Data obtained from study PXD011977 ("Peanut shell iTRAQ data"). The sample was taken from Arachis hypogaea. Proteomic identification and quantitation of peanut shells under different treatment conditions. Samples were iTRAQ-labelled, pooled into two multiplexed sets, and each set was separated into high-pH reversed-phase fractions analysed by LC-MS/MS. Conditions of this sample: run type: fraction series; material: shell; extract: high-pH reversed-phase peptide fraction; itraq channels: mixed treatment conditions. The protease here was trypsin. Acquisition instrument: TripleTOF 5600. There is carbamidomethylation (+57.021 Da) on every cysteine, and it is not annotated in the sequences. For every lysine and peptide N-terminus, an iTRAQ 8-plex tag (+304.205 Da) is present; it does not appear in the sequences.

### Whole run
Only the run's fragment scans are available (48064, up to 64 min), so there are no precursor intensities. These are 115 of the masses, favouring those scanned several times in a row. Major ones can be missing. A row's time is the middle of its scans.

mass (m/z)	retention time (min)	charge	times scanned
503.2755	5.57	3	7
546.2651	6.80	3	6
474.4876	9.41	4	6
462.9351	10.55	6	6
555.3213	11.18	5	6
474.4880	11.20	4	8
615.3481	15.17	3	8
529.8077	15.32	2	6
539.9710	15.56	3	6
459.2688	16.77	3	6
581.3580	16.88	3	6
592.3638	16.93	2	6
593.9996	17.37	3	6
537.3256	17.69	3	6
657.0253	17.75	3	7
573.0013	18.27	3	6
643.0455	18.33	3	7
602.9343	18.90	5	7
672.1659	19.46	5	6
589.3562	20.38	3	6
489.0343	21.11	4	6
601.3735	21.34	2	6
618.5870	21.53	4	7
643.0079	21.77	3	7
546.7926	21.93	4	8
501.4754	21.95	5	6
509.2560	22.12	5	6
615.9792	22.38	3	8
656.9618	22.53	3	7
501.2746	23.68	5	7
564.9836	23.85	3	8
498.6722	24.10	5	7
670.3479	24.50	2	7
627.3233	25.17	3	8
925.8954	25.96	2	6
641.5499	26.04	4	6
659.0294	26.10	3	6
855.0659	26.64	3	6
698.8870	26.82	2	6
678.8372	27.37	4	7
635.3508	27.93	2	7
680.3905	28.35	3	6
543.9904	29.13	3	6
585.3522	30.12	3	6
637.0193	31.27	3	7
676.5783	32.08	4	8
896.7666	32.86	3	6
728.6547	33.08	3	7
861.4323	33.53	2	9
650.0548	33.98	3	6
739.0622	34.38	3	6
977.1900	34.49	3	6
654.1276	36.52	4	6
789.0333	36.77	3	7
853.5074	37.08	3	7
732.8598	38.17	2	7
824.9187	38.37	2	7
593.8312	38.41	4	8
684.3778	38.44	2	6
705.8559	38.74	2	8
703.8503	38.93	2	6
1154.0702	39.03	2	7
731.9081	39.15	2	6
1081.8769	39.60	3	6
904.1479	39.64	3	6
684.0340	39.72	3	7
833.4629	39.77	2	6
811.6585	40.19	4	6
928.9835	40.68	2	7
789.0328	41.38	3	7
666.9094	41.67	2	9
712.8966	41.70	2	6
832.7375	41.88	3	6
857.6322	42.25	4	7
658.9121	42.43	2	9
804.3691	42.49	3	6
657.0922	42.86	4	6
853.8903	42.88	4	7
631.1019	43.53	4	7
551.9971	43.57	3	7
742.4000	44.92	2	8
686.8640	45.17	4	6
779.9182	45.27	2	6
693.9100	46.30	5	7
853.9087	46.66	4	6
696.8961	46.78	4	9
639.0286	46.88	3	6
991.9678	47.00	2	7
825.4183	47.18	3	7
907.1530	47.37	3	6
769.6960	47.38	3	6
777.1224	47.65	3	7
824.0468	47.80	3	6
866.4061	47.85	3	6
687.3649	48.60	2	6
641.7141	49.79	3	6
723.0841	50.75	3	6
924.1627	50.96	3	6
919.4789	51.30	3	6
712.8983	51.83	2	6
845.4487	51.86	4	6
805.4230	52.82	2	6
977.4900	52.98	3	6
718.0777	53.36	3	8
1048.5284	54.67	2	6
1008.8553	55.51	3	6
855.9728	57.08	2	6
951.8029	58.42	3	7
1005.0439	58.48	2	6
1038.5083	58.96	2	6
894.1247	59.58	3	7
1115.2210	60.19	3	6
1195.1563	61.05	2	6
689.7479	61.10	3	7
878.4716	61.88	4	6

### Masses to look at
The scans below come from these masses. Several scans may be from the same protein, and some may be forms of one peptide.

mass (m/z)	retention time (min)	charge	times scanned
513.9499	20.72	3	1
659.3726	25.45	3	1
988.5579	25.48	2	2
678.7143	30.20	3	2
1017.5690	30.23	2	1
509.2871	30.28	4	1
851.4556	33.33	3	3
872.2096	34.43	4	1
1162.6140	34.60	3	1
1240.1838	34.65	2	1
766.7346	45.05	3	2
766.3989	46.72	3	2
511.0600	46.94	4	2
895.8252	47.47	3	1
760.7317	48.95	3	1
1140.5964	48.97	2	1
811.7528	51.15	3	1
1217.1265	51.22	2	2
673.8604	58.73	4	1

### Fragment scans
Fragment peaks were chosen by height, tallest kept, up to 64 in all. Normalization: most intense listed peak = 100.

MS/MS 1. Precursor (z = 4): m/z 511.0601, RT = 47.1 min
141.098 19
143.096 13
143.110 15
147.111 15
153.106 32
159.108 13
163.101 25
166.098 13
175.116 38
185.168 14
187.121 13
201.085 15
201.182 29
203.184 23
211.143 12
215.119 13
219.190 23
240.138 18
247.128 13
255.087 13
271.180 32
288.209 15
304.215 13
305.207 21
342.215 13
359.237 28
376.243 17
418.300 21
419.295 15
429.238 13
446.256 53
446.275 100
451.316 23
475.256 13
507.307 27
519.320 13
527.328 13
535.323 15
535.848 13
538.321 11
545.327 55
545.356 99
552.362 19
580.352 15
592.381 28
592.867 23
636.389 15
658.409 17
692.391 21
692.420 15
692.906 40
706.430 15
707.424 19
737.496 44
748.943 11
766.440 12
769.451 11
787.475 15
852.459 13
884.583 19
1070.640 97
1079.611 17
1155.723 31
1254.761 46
Fragment ions: 175.12 y_1 +R, 359.24 y_3 +AI, 446.28 y_4 +S, 787.48 y_7 +EIV, 884.58 b_2 +KF, 507.31 b_3^2+ +E, 1070.64 b_4 +G, 1254.76 b_6 +IA, 692.42 b_7^2+ +E, 748.94 b_8^2+ +I, 271.18 y_2-NH3, 342.22 y_3-NH3, 429.24 y_4-NH3, 527.33 y_5-H2O, 769.45 y_7-H2O
Peptide call: KFEGIAEIVSAIR (prob. 99%)

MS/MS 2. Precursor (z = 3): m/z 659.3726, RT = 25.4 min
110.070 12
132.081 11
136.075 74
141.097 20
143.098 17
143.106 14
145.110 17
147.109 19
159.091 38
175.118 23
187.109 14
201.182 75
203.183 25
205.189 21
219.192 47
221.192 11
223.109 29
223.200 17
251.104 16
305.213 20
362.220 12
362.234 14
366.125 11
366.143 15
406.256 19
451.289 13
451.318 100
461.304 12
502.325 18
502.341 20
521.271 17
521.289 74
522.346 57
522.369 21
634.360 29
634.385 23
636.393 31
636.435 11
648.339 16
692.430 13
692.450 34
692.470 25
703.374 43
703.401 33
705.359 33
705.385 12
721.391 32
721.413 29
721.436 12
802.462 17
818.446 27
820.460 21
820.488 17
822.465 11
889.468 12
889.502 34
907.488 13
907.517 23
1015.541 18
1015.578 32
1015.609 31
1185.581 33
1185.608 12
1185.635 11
Fragment ions: 451.32 y_1 +K, 522.35 y_2 +A, 692.47 y_4 +GL, 406.26 b_1 +T, 521.29 b_2 +D, 634.36 b_3 +L, 721.41 b_4 +S, 820.46 b_5 +V, 907.52 b_6 +S, 1185.58 b_8 +YD, 703.40 b_4-H2O, 802.46 b_5-H2O, 889.50 b_6-H2O, 366.13 int SYD, 136.08 imm(Y), 305.21 whole tag
Peptide call: TDLSVSYDVGLAK (prob. 99%)

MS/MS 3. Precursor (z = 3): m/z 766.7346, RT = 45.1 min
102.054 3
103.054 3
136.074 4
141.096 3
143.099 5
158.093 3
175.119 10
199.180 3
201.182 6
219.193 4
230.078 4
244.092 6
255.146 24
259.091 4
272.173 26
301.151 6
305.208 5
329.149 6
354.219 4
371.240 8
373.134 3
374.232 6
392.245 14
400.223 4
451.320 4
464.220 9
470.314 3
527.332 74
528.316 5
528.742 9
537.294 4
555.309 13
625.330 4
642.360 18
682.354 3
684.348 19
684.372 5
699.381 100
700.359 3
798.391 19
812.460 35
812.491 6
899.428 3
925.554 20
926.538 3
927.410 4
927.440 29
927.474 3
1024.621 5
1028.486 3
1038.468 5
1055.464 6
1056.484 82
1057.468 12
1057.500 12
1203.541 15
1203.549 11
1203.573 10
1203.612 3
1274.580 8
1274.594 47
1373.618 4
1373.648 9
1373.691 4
Fragment ions: 175.12 y_1 +R, 272.17 y_2 +P, 371.24 y_3 +V, 470.31 y_4 +V, 527.33 y_5 +G, 642.36 y_6 +N(deam), 699.38 y_7 +G, 812.46 y_8 +L, 925.55 y_9 +L, 1024.62 y_10 +V, 392.25 b_1 +S, 555.31 b_2 +Y, 684.35 b_3 +E, 798.39 b_4 +N, 927.44 b_5 +E, 1056.48 b_6 +E, 1203.55 b_7 +F, 1274.58 b_8 +A, 1373.65 b_9 +V, 158.09 y_1-NH3, 255.15 y_2-NH3, 354.22 y_3-NH3, 625.33 y_6-NH3, 682.35 y_7-NH3, 537.29 b_2-H2O, 1038.47 b_6-H2O, 1028.49 a_6, 230.08 int GN(deam)G, 244.09 int EN, 259.09 int EE, 329.15 int GN(deam)GV, 373.13 int ENE, 102.05 imm(E), 136.07 imm(Y)
Peptide call: SYENEEFAVLLGN(deam)GVVPR (prob. 95%)

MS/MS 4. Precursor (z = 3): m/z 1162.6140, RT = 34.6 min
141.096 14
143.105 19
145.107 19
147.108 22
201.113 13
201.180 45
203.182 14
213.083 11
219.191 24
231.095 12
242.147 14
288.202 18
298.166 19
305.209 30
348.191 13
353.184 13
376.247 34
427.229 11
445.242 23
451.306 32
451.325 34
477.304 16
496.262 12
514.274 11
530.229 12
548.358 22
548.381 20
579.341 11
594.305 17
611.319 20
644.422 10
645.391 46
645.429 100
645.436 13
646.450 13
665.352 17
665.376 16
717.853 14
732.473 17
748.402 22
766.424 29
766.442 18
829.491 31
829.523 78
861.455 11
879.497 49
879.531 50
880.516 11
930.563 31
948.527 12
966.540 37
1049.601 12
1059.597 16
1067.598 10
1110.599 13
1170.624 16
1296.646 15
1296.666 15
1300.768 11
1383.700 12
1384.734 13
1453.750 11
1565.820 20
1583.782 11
Fragment ions: 451.33 y_1 +K, 548.38 y_2 +P, 645.43 y_3 +P, 732.47 y_4 +S, 829.52 y_5 +P, 930.56 y_6 +T, 1059.60 y_7 +E, 1300.77 y_9 +LQ, 376.25 b_1 +A, 477.30 b_2 +T, 665.38 b_4 +TS, 766.42 b_5 +T, 879.50 b_6 +I, 966.54 b_7 +S, 1067.60 b_8 +T, 1296.67 b_10 +ND, 1383.70 b_11 +S, 1583.78 b_13 +SL, 1170.62 y_8-NH3, 748.40 b_5-H2O, 948.53 b_7-H2O, 1049.60 b_8-H2O, 1565.82 b_13-H2O
Peptide call: ATTSTISTNDSSLASTITELQETPSPPK (prob. 99%)

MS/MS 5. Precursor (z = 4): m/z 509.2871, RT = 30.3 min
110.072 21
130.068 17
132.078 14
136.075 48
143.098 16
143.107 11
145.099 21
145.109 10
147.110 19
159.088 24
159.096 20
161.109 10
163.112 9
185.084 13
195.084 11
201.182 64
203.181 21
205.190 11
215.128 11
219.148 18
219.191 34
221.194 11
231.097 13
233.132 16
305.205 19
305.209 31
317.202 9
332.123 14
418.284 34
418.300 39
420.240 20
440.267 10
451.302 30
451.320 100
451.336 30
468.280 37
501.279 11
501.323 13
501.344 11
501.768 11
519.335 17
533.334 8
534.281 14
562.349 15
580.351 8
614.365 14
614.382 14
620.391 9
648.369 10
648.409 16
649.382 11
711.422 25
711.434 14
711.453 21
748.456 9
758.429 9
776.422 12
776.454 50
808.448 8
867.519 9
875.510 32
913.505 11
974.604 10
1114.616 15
Fragment ions: 451.32 y_1 +K, 614.38 y_2 +Y, 711.43 y_3 +P, 913.51 y_5 +SD, 418.30 b_1 +L, 519.34 b_2 +T, 776.45 b_4 +EQ, 875.51 b_5 +V, 808.45 y_4-H2O, 501.34 b_2-H2O, 758.43 b_4-H2O, 620.39 a_3, 748.46 a_4, 136.08 imm(Y)
Peptide call: LTEQVVFSDPYK (prob. 99%)

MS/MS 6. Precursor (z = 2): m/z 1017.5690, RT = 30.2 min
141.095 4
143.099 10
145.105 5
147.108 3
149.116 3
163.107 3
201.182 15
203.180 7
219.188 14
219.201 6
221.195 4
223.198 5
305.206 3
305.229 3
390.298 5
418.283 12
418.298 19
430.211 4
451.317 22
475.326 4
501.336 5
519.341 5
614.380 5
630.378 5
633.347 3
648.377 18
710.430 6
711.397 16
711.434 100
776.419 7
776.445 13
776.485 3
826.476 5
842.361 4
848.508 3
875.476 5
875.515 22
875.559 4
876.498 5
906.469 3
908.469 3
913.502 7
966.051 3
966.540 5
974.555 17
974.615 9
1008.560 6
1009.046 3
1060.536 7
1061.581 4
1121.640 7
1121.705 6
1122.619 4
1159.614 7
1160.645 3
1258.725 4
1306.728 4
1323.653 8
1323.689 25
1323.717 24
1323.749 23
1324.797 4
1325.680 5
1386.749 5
Same neutral mass as scan 5, at another charge and at about the same time. Shared peaks include that scan's b_1, b_2, b_4, b_5, y_1, y_2, y_3 and y_5.
Fragment ions: 451.32 y_1 +K, 614.38 y_2 +Y, 711.43 y_3 +P, 826.48 y_4 +D, 913.50 y_5 +S, 1159.61 y_7 +VF, 1386.75 y_9 +QV, 418.30 b_1 +L, 519.34 b_2 +T, 648.38 b_3 +E, 776.45 b_4 +Q, 875.52 b_5 +V, 1121.64 b_7 +VF, 1323.72 b_9 +SD, 501.34 b_2-H2O, 630.38 b_3-H2O, 390.30 a_1, 1008.56 precursor-H2O^2+, 1009.05 precursor-NH3^2+
Peptide call: LTEQVVFSDPYK (prob. 99%)

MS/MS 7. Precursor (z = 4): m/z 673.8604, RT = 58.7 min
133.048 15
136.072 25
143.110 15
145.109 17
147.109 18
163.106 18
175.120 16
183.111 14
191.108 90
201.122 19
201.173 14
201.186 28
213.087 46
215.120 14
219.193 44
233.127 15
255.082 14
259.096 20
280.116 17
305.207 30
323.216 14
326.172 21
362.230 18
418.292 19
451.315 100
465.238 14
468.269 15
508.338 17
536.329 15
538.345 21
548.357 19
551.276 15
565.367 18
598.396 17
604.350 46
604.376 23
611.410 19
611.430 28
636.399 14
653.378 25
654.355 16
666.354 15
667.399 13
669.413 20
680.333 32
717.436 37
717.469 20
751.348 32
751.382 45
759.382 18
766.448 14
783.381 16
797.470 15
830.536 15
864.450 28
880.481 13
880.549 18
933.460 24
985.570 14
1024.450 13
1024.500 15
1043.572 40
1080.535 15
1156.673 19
Fragment ions: 451.32 y_1 +K, 538.35 y_2 +S, 653.38 y_3 +D, 766.45 y_4 +L, 465.24 b_1 +C, 680.33 b_4 +GSA, 751.38 b_5 +A, 864.45 b_6 +I, 1024.50 b_7 +C, 667.40 y_9-H2O^2+, 326.17 int LPD
Peptide call: CGSAAICFVAFLPDILDSK (prob. 99%)

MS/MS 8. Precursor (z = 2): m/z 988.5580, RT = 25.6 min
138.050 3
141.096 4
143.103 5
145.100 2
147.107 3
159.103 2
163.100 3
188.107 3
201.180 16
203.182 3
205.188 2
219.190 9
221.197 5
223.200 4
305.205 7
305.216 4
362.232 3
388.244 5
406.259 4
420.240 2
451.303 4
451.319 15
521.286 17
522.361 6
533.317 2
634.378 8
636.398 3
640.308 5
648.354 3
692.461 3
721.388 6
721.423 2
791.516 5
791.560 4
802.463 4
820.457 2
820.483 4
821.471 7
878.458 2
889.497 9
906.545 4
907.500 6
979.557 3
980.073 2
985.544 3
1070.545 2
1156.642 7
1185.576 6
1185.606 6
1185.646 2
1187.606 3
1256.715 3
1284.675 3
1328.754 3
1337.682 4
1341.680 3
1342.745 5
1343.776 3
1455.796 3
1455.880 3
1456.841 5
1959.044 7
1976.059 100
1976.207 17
Same neutral mass as scan 2, at another charge and at about the same time. Shared peaks include scan 2's b_1, b_2, b_6, b_8, y_1 and y_4.
Fragment ions: 451.32 y_1 +K, 522.36 y_2 +A, 692.46 y_4 +GL, 791.52 y_5 +V, 906.55 y_6 +D, 1156.64 y_8 +SY, 1342.75 y_10 +SV, 406.26 b_1 +T, 521.29 b_2 +D, 634.38 b_3 +L, 820.48 b_5 +SV, 907.50 b_6 +S, 1185.61 b_8 +YD, 1284.68 b_9 +V, 1341.68 b_10 +G, 802.46 b_5-H2O, 889.50 b_6-H2O, 979.56 precursor-H2O^2+
Peptide call: TDLSVSYDVGLAK (prob. 99%)

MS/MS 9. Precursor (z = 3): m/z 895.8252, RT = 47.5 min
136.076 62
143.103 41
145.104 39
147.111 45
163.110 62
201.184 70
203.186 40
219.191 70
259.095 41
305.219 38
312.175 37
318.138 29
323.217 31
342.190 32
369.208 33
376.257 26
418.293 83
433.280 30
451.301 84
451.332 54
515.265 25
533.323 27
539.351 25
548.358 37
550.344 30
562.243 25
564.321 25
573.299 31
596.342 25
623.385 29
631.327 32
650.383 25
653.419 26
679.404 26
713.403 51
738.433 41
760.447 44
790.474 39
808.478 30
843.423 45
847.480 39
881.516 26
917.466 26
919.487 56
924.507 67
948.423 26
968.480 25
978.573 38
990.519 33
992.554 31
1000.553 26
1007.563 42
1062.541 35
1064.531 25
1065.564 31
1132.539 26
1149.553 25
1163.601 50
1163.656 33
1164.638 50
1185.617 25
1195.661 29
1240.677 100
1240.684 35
Fragment ions: -
Peptide call: unassigned

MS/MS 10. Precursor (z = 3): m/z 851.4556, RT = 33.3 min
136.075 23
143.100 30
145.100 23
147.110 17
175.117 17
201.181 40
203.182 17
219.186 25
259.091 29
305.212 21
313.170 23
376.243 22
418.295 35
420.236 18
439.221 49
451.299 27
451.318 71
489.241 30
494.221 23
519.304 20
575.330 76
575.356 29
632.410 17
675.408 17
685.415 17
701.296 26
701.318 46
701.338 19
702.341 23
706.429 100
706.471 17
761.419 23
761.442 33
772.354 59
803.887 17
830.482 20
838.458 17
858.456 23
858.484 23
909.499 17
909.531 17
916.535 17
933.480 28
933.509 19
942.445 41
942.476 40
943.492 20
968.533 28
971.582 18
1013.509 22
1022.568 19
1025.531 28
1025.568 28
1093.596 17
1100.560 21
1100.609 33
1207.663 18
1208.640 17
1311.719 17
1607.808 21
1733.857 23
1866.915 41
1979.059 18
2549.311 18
Fragment ions: 451.32 y_1 +K, 685.42 y_3 +AY, 968.53 y_6 +PAN(deam), 1025.57 y_7 +G, 575.36 b_3 +GVN, 858.48 b_5 +PW, 1100.61 b_7 +IE, 830.48 a_5, 136.08 imm(Y), 305.21 whole tag
Peptide call: GVNPWIEVDGGVGPAN(deam)AYK (prob. 80%); something unlisted (prob. 20%)

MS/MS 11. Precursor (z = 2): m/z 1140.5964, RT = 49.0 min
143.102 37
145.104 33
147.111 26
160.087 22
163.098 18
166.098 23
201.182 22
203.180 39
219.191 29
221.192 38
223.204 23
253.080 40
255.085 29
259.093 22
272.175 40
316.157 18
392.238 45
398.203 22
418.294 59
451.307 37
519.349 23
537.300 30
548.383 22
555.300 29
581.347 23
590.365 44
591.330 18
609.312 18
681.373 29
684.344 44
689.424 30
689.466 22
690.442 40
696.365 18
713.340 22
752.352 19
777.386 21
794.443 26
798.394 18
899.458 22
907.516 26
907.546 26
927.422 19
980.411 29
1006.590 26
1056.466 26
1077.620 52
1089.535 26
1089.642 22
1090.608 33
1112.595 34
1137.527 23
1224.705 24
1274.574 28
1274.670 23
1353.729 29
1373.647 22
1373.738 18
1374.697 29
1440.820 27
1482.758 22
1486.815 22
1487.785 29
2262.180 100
Relative to scan 3, the neutral mass is about 18.00 Da lighter. Shared peaks include that scan's b_2, b_3, b_4, b_5, b_6, b_8, b_9 and y_2. Shifted by that mass: that scan's y_7 to 681.37, y_8 to 794.44, y_9 to 907.55.
Fragment ions: 272.18 y_2 +PR, 681.37 y_7, 794.44 y_8 +L, 907.55 y_9 +L, 1006.59 y_10 +V, 1077.62 y_11 +A, 1224.71 y_12 +F, 1353.73 y_13 +E, 1482.76 y_14 +E, 392.24 b_1 +S, 555.30 b_2 +Y, 684.34 b_3 +E, 798.39 b_4 +N, 927.42 b_5 +E, 1056.47 b_6 +E, 1274.57 b_8 +FA, 1373.65 b_9 +V, 537.30 b_2-H2O
Peptide call: SYENEEFAVLLGN(-nh3)GVVPR (prob. 70%); something unlisted (prob. 30%)

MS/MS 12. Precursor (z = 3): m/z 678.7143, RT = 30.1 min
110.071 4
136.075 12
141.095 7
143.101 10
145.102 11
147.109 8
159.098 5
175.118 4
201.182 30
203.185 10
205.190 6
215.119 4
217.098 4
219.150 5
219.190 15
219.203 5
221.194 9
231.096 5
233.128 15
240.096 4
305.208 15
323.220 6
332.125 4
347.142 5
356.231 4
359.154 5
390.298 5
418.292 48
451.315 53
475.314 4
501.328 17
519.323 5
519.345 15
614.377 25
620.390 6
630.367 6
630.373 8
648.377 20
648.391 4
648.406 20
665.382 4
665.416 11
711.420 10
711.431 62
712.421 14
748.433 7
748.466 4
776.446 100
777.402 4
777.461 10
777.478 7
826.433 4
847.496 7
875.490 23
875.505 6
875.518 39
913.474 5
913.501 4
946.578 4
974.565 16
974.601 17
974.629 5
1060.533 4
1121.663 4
Same neutral mass as scan 5, in a different charge state and at about the same time. The peaks in common include that scan's b_1, b_2, b_4, b_5, y_1, y_2, y_3 and y_5.
Fragment ions: 451.32 y_1 +K, 614.38 y_2 +Y, 711.43 y_3 +P, 913.50 y_5 +SD, 418.29 b_1 +L, 519.35 b_2 +T, 648.39 b_3 +E, 776.45 b_4 +Q, 875.52 b_5 +V, 974.57 b_6 +V, 1121.66 b_7 +F, 501.33 b_2-H2O, 630.37 b_3-H2O, 390.30 a_1, 620.39 a_3, 231.10 int TE, 359.15 int TEQ, 136.08 imm(Y)
Peptide call: LTEQVVFSDPYK (prob. 99%)

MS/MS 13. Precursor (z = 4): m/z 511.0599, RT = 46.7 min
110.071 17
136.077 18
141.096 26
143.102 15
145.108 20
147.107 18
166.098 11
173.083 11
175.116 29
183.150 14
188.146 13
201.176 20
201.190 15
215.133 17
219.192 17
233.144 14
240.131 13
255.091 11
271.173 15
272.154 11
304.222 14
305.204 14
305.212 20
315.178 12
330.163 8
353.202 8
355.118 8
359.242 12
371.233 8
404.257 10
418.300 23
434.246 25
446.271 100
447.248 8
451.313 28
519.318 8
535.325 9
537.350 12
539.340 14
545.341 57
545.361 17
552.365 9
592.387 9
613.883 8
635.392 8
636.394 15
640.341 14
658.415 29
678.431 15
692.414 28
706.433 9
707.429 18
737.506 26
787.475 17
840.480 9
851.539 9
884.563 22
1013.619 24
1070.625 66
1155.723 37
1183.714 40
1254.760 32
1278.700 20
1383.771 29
Same precursor as scan 1 and at about the same time. Recurring here: scan 1's b_4, b_6, b_7^2+, y_1, y_3, y_4 and y_7.
Fragment ions: 175.12 y_1 +R, 359.24 y_3 +AI, 446.27 y_4 +S, 545.34 y_5 +V, 658.42 y_6 +I, 787.48 y_7 +E, 737.51 b_1 +K, 1013.62 b_3 +FE, 1070.63 b_4 +G, 1183.71 b_5 +I, 1254.76 b_6 +A, 692.41 b_7^2+ +E, 271.17 y_2-NH3, 840.48 y_8-H2O, 1155.72 a_5, 305.21 whole tag
Peptide call: KFEGIAEIVSAIR (prob. 99%)

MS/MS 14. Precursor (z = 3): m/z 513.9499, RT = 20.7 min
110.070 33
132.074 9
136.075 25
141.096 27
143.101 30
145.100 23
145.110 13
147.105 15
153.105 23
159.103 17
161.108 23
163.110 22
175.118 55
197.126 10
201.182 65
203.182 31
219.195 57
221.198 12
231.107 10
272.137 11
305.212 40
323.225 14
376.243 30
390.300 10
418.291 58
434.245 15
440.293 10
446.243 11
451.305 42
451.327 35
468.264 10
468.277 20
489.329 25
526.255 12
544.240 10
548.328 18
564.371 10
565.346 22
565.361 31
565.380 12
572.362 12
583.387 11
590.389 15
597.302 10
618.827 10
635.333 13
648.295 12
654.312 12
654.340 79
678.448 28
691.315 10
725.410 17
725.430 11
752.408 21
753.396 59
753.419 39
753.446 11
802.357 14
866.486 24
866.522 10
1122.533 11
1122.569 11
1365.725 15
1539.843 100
Fragment ions: 175.12 y_1 +R, 446.24 y_3 +RD, 526.26 y_8^2+, 1122.57 y_9 +A, 418.29 b_1 +I, 489.33 b_2 +A, 590.39 b_3 +T, 1365.73 b_9, 272.14 y_2-H2O, 544.24 y_4-NH3, 691.32 y_5-NH3, 572.36 b_3-H2O, 390.30 a_1, 305.21 whole tag
Peptide call: IATLEFDRDR (prob. 99%)

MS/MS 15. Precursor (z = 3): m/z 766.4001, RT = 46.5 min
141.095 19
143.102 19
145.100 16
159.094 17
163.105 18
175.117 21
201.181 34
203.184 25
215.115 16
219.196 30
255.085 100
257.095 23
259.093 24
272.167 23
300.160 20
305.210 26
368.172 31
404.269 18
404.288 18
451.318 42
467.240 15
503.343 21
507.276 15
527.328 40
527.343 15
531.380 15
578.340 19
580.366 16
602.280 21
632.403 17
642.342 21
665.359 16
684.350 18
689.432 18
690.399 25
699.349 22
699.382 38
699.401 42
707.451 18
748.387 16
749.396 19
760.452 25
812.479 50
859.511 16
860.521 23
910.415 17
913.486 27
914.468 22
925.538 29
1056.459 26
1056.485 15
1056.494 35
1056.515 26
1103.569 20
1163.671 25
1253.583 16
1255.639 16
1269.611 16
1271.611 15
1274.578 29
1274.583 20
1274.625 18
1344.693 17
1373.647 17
Relative to scan 3, the neutral mass is about 1.00 Da lighter. Shared peaks include scan 3's b_3, b_6, b_8, b_9, y_1, y_2 and y_5.
Fragment ions: 175.12 y_1 +R, 272.17 y_2 +P, 527.33 y_5 +GVV, 684.35 b_3 +SYE, 1056.49 b_6 +NEE, 1274.58 b_8 +FA, 1373.65 b_9 +V, 910.42 b_5-NH3, 305.21 whole tag
Peptide call: SYENEEFAVLLGNGVVPR (prob. 90%)

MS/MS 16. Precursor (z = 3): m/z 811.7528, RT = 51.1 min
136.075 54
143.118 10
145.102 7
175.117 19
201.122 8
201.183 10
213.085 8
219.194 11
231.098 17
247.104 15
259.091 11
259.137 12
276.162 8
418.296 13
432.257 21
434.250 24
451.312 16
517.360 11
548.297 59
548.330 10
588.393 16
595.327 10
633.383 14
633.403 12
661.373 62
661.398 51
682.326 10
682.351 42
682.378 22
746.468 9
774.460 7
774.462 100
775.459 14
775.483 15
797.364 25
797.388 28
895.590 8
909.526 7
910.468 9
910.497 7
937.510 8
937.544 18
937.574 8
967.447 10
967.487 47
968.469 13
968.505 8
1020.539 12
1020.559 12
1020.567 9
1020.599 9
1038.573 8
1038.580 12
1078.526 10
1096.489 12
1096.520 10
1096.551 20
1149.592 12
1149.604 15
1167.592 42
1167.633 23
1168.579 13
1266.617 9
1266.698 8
Fragment ions: 175.12 y_1 +R, 276.16 y_2 +T, 432.26 y_4 +GV, 595.33 y_5 +Y, 682.35 y_6 +S, 797.39 y_7 +N(deam), 910.47 y_8 +I, 967.49 y_9 +G, 1096.52 y_10 +E, 1266.62 y_12 +VA, 434.25 b_1 +E, 548.30 b_2 +N, 661.37 b_3 +L, 774.46 b_4 +L, 937.54 b_5 +Y, 1038.58 b_6 +T, 1167.63 b_7 +E, 1266.70 b_8 +V, 259.14 y_2-NH3, 1078.53 y_10-H2O, 1020.57 b_6-H2O, 1149.60 b_7-H2O, 633.38 a_3, 746.47 a_4, 201.12 int VT, 213.09 int TE-H2O, 231.10 int TE, 136.08 imm(Y), 775.46 b_4 M+1
Peptide call: ENLLYTEVAEGIN(deam)SYGVTR (prob. 99%)

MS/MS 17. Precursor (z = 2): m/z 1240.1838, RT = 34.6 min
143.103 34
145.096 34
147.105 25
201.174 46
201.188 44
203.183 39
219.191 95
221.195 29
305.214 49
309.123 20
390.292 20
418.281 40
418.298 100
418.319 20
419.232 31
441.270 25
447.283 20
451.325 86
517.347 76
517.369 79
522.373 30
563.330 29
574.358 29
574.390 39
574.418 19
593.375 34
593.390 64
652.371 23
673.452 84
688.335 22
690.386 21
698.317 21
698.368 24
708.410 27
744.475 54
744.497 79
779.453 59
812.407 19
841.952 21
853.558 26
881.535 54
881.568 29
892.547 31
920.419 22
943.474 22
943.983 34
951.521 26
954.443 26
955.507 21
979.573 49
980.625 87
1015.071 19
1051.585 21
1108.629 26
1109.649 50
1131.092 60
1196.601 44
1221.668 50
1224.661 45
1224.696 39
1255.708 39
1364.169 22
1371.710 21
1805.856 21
Fragment ions: 451.33 y_1 +K, 593.39 y_3 +AA, 708.41 y_4 +D, 779.45 y_5 +A, 892.55 y_6 +I, 979.57 y_7 +S, 1108.63 y_8 +E, 1255.71 y_9 +F, 418.30 b_1 +I, 517.37 b_2 +V, 574.39 b_3 +G, 673.45 b_4 +V, 744.50 b_5 +A, 881.54 b_6 +H, 980.63 b_7 +V, 1109.65 b_8 +E, 1224.70 b_9 +D, 943.98 b_15^2+, 841.95 b_13-H2O^2+, 853.56 a_6, 305.21 whole tag
Peptide call: IVGVAHVEDFESIADAAK (prob. 99%)

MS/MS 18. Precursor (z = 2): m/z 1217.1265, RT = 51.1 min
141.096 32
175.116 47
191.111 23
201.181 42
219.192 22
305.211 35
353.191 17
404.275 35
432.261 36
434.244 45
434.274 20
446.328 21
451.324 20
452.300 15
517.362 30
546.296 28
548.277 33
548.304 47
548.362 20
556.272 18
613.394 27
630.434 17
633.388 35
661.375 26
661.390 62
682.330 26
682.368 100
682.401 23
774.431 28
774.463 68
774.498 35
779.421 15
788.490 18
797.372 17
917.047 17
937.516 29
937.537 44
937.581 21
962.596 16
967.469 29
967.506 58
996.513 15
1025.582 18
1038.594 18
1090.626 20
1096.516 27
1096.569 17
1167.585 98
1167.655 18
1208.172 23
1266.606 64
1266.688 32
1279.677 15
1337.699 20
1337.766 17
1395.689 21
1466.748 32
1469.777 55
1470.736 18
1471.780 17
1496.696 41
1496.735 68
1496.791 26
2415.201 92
Same neutral mass as scan 16, at another charge and at about the same time. The peaks in common include scan 16's b_5, b_6, b_8, y_1, y_4, y_7, y_9 and y_10.
Fragment ions: 175.12 y_1 +R, 432.26 y_4 +GVT, 797.37 y_7 +N(deam)SY, 967.47 y_9 +GI, 1096.52 y_10 +E, 1167.59 y_11 +A, 1395.69 y_13 +EV, 1496.74 y_14 +T, 548.30 b_2 +EN, 661.39 b_3 +L, 774.46 b_4 +L, 937.54 b_5 +Y, 1038.59 b_6 +T, 1266.69 b_8 +EV, 1337.70 b_9 +A, 1466.75 b_10 +E, 633.39 a_3, 305.21 whole tag
Peptide call: ENLLYTEVAEGIN(deam)SYGVTR (prob. 80%); something unlisted (prob. 20%)

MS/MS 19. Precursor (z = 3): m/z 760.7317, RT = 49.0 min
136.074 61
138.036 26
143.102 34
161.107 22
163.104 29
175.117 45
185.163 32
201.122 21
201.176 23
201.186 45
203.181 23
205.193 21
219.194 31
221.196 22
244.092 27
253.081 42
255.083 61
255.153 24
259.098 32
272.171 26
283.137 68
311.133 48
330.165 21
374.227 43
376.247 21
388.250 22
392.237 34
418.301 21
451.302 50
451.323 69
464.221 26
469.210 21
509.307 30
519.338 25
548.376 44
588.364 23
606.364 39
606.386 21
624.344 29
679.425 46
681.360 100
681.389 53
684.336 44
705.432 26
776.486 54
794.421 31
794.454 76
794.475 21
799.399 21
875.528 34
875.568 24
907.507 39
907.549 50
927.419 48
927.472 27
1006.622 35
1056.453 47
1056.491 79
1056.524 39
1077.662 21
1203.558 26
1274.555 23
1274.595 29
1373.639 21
Compared with scan 15, this peptide measures about 17.01 Da lighter. The peaks in common include scan 15's b_6, b_8, b_9, y_1 and y_2.
Fragment ions: 175.12 y_1 +R, 272.17 y_2 +P, 624.34 y_6, 681.36 y_7 +G, 794.45 y_8 +L, 907.55 y_9 +L, 1006.62 y_10 +V, 1077.66 y_11 +A, 392.24 b_1 +S, 927.42 b_5, 1056.49 b_6 +E, 1203.56 b_7 +F, 1274.60 b_8 +A, 1373.64 b_9 +V, 311.13 int GN(-nh3)GV, 136.07 imm(Y)
Peptide call: SYENEEFAVLLGN(-nh3)GVVPR (prob. 70%); something unlisted (prob. 30%)

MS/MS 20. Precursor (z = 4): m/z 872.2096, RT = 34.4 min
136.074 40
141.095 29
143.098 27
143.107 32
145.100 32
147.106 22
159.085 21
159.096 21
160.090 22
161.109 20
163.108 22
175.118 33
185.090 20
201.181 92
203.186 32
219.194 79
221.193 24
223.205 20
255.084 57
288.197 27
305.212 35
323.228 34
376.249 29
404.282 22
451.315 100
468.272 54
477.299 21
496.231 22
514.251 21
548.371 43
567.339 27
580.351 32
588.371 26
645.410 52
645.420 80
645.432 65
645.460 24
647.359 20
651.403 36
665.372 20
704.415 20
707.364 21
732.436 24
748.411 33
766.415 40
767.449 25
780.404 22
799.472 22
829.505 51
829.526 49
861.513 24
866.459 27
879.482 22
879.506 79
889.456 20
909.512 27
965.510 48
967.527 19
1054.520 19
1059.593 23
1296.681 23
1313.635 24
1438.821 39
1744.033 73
Same neutral mass as scan 4, at another charge and at about the same time. The peaks in common include scan 4's b_4, b_5, b_6, y_1, y_2, y_3, y_5 and y_7.
Fragment ions: 451.32 y_1 +K, 548.37 y_2 +P, 645.42 y_3 +P, 829.51 y_5 +PS, 1059.59 y_7 +ET, 376.25 b_1 +A, 477.30 b_2 +T, 665.37 b_4 +TS, 766.42 b_5 +T, 879.51 b_6 +I, 647.36 b_4-H2O, 748.41 b_5-H2O, 305.21 whole tag
Peptide call: ATTSTISTNDSSLASTITELQETPSPPK (prob. 90%)

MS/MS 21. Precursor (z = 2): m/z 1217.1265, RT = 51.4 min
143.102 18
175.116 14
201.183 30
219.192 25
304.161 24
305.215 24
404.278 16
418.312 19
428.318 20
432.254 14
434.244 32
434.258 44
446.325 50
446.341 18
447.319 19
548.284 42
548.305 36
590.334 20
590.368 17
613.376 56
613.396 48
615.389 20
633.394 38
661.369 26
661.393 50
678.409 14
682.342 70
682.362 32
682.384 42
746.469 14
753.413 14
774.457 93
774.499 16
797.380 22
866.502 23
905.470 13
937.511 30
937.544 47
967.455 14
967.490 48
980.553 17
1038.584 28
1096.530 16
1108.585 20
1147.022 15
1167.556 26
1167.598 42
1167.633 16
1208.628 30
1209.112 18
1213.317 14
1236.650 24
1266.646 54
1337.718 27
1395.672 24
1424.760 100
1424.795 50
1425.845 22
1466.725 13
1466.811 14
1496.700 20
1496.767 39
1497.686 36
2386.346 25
Same neutral mass as scan 16, in a different charge state and at about the same time. The peaks in common include that scan's b_6, b_7, y_1, y_4, y_6, y_7, y_9 and y_10.
Fragment ions: 175.12 y_1 +R, 432.25 y_4 +GVT, 682.34 y_6 +SY, 797.38 y_7 +N(deam), 967.49 y_9 +GI, 1096.53 y_10 +E, 1167.56 y_11 +A, 1266.65 y_12 +V, 1395.67 y_13 +E, 1496.70 y_14 +T, 434.26 b_1 +E, 548.31 b_2 +N, 661.39 b_3 +L, 774.46 b_4 +L, 937.54 b_5 +Y, 1038.58 b_6 +T, 1167.63 b_7 +E, 1337.72 b_9 +VA, 633.39 a_3, 746.47 a_4, 1208.63 precursor-NH3^2+, 305.22 whole tag
Peptide call: ENLLYTEVAEGIN(deam)SYGVTR (prob. 98%)

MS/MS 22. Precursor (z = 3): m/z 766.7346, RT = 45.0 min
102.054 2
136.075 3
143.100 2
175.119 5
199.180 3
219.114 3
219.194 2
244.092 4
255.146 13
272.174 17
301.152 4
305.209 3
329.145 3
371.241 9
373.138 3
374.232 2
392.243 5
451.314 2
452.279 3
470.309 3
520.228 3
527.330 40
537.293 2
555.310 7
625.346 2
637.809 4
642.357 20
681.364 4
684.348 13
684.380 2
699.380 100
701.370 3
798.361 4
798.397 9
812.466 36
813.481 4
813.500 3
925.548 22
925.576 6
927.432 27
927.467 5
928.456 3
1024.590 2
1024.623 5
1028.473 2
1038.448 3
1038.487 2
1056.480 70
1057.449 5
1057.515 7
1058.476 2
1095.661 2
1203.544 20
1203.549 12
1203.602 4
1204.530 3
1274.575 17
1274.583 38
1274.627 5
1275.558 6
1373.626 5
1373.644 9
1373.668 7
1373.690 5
Same precursor as scan 3 and at about the same time. The peaks in common include scan 3's y_3, y_4, y_5, y_6, y_7, y_8, y_9 and y_10.
Fragment ions: 175.12 y_1 +R, 272.17 y_2 +P, 371.24 y_3 +V, 470.31 y_4 +V, 527.33 y_5 +G, 642.36 y_6 +N(deam), 699.38 y_7 +G, 812.47 y_8 +L, 925.55 y_9 +L, 1024.62 y_10 +V, 1095.66 y_11 +A, 392.24 b_1 +S, 555.31 b_2 +Y, 684.35 b_3 +E, 798.40 b_4 +N, 927.43 b_5 +E, 1056.48 b_6 +E, 1203.55 b_7 +F, 1274.58 b_8 +A, 1373.64 b_9 +V, 255.15 y_2-NH3, 537.29 b_2-H2O, 219.11 int FA, 244.09 int EN, 329.15 int GN(deam)GV, 373.14 int ENE, 102.05 imm(E), 136.08 imm(Y)
Peptide call: SYENEEFAVLLGN(deam)GVVPR (prob. 99%)

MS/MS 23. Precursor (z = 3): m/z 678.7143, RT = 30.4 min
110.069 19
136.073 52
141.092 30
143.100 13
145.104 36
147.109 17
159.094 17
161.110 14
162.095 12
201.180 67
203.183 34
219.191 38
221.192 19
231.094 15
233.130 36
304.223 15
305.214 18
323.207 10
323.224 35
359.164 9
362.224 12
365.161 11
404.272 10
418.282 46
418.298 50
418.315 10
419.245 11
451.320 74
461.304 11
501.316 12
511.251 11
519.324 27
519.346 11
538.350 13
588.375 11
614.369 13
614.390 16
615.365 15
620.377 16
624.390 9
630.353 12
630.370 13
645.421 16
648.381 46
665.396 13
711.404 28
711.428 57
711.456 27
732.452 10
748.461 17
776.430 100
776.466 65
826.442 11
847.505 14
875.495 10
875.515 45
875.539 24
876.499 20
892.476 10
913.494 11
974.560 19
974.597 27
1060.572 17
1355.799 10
The same precursor as scan 12 and at about the same time. Recurring here: scan 12's b_2, b_3, b_4, b_5, y_1, y_2, y_3 and y_5.
Fragment ions: 451.32 y_1 +K, 614.39 y_2 +Y, 711.43 y_3 +P, 913.49 y_5 +SD, 1060.57 y_6 +F, 418.30 b_1 +L, 519.35 b_2 +T, 648.38 b_3 +E, 776.43 b_4 +Q, 875.52 b_5 +V, 974.60 b_6 +V, 630.37 b_3-H2O, 136.07 imm(Y), 305.21 whole tag
Peptide call: LTEQVVFSDPYK (prob. 99%)

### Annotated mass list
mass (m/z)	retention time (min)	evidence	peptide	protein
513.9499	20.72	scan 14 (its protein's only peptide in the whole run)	IATLEFDRDR	P-type Ca(2+) transporter (A0A445CJB1) (rests on one peptide)
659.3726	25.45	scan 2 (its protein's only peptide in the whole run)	TDLSVSYDVGLAK	glucan endo-1,3-beta-D-glucosidase (A0A445CFT6) (rests on one peptide)
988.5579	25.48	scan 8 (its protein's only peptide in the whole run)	TDLSVSYDVGLAK	glucan endo-1,3-beta-D-glucosidase (A0A445CFT6) (rests on one peptide)
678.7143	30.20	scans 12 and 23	LTEQVVFSDPYK	S-methyl-5-thioribose kinase (A0A444XVB4)
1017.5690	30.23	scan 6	LTEQVVFSDPYK	S-methyl-5-thioribose kinase (A0A444XVB4)
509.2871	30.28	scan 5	LTEQVVFSDPYK	S-methyl-5-thioribose kinase (A0A444XVB4)
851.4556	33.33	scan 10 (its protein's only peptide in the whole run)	GVNPWIEVDGGVGPAN(deam)AYK (uncertain)	ribulose-phosphate 3-epimerase (A0A445EJH9), if the peptide is right (rests on one peptide)
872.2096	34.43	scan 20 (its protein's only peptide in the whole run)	ATTSTISTNDSSLASTITELQETPSPPK	Fungal lipase-type domain-containing protein (A0A445CKC6) (rests on one peptide)
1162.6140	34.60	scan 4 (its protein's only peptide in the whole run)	ATTSTISTNDSSLASTITELQETPSPPK	Fungal lipase-type domain-containing protein (A0A445CKC6) (rests on one peptide)
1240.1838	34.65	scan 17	IVGVAHVEDFESIADAAK	S-methyl-5-thioribose kinase (A0A444XVB4)
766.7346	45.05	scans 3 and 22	SYENEEFAVLLGN(deam)GVVPR	Semialdehyde dehydrogenase NAD-binding domain-containing protein (A0A445B796)
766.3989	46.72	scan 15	SYENEEFAVLLGNGVVPR	Semialdehyde dehydrogenase NAD-binding domain-containing protein (A0A445B796)
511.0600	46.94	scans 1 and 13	KFEGIAEIVSAIR	S-methyl-5-thioribose kinase (A0A444XVB4)
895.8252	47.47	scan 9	no label	-
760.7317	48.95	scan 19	SYENEEFAVLLGN(-nh3)GVVPR (uncertain)	Semialdehyde dehydrogenase NAD-binding domain-containing protein (A0A445B796), if the peptide is right
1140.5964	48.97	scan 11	SYENEEFAVLLGN(-nh3)GVVPR (uncertain)	Semialdehyde dehydrogenase NAD-binding domain-containing protein (A0A445B796), if the peptide is right
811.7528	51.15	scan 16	ENLLYTEVAEGIN(deam)SYGVTR	Semialdehyde dehydrogenase NAD-binding domain-containing protein (A0A445B796)
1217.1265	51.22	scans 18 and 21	ENLLYTEVAEGIN(deam)SYGVTR	Semialdehyde dehydrogenase NAD-binding domain-containing protein (A0A445B796)
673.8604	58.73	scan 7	CGSAAICFVAFLPDILDSK	protein disulfide-isomerase (A0A444YDZ8)

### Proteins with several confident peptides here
- Scans 1, 5, 6, 12, 13, 17 and 23: 3 peptides of S-methyl-5-thioribose kinase (Ahy_B09g099977, A0A444XVB4). These scans cover residues 178-189, 398-415 and 436-448 of its 452 residues.
- Scans 3, 15, 16, 21 and 22: 2 peptides of Semialdehyde dehydrogenase NAD-binding domain-containing protein (Ahy_A10g049498, A0A445B796). These scans cover residues 227-245 and 331-348 of its 411 residues. Scans 11, 18 and 19 may belong here too.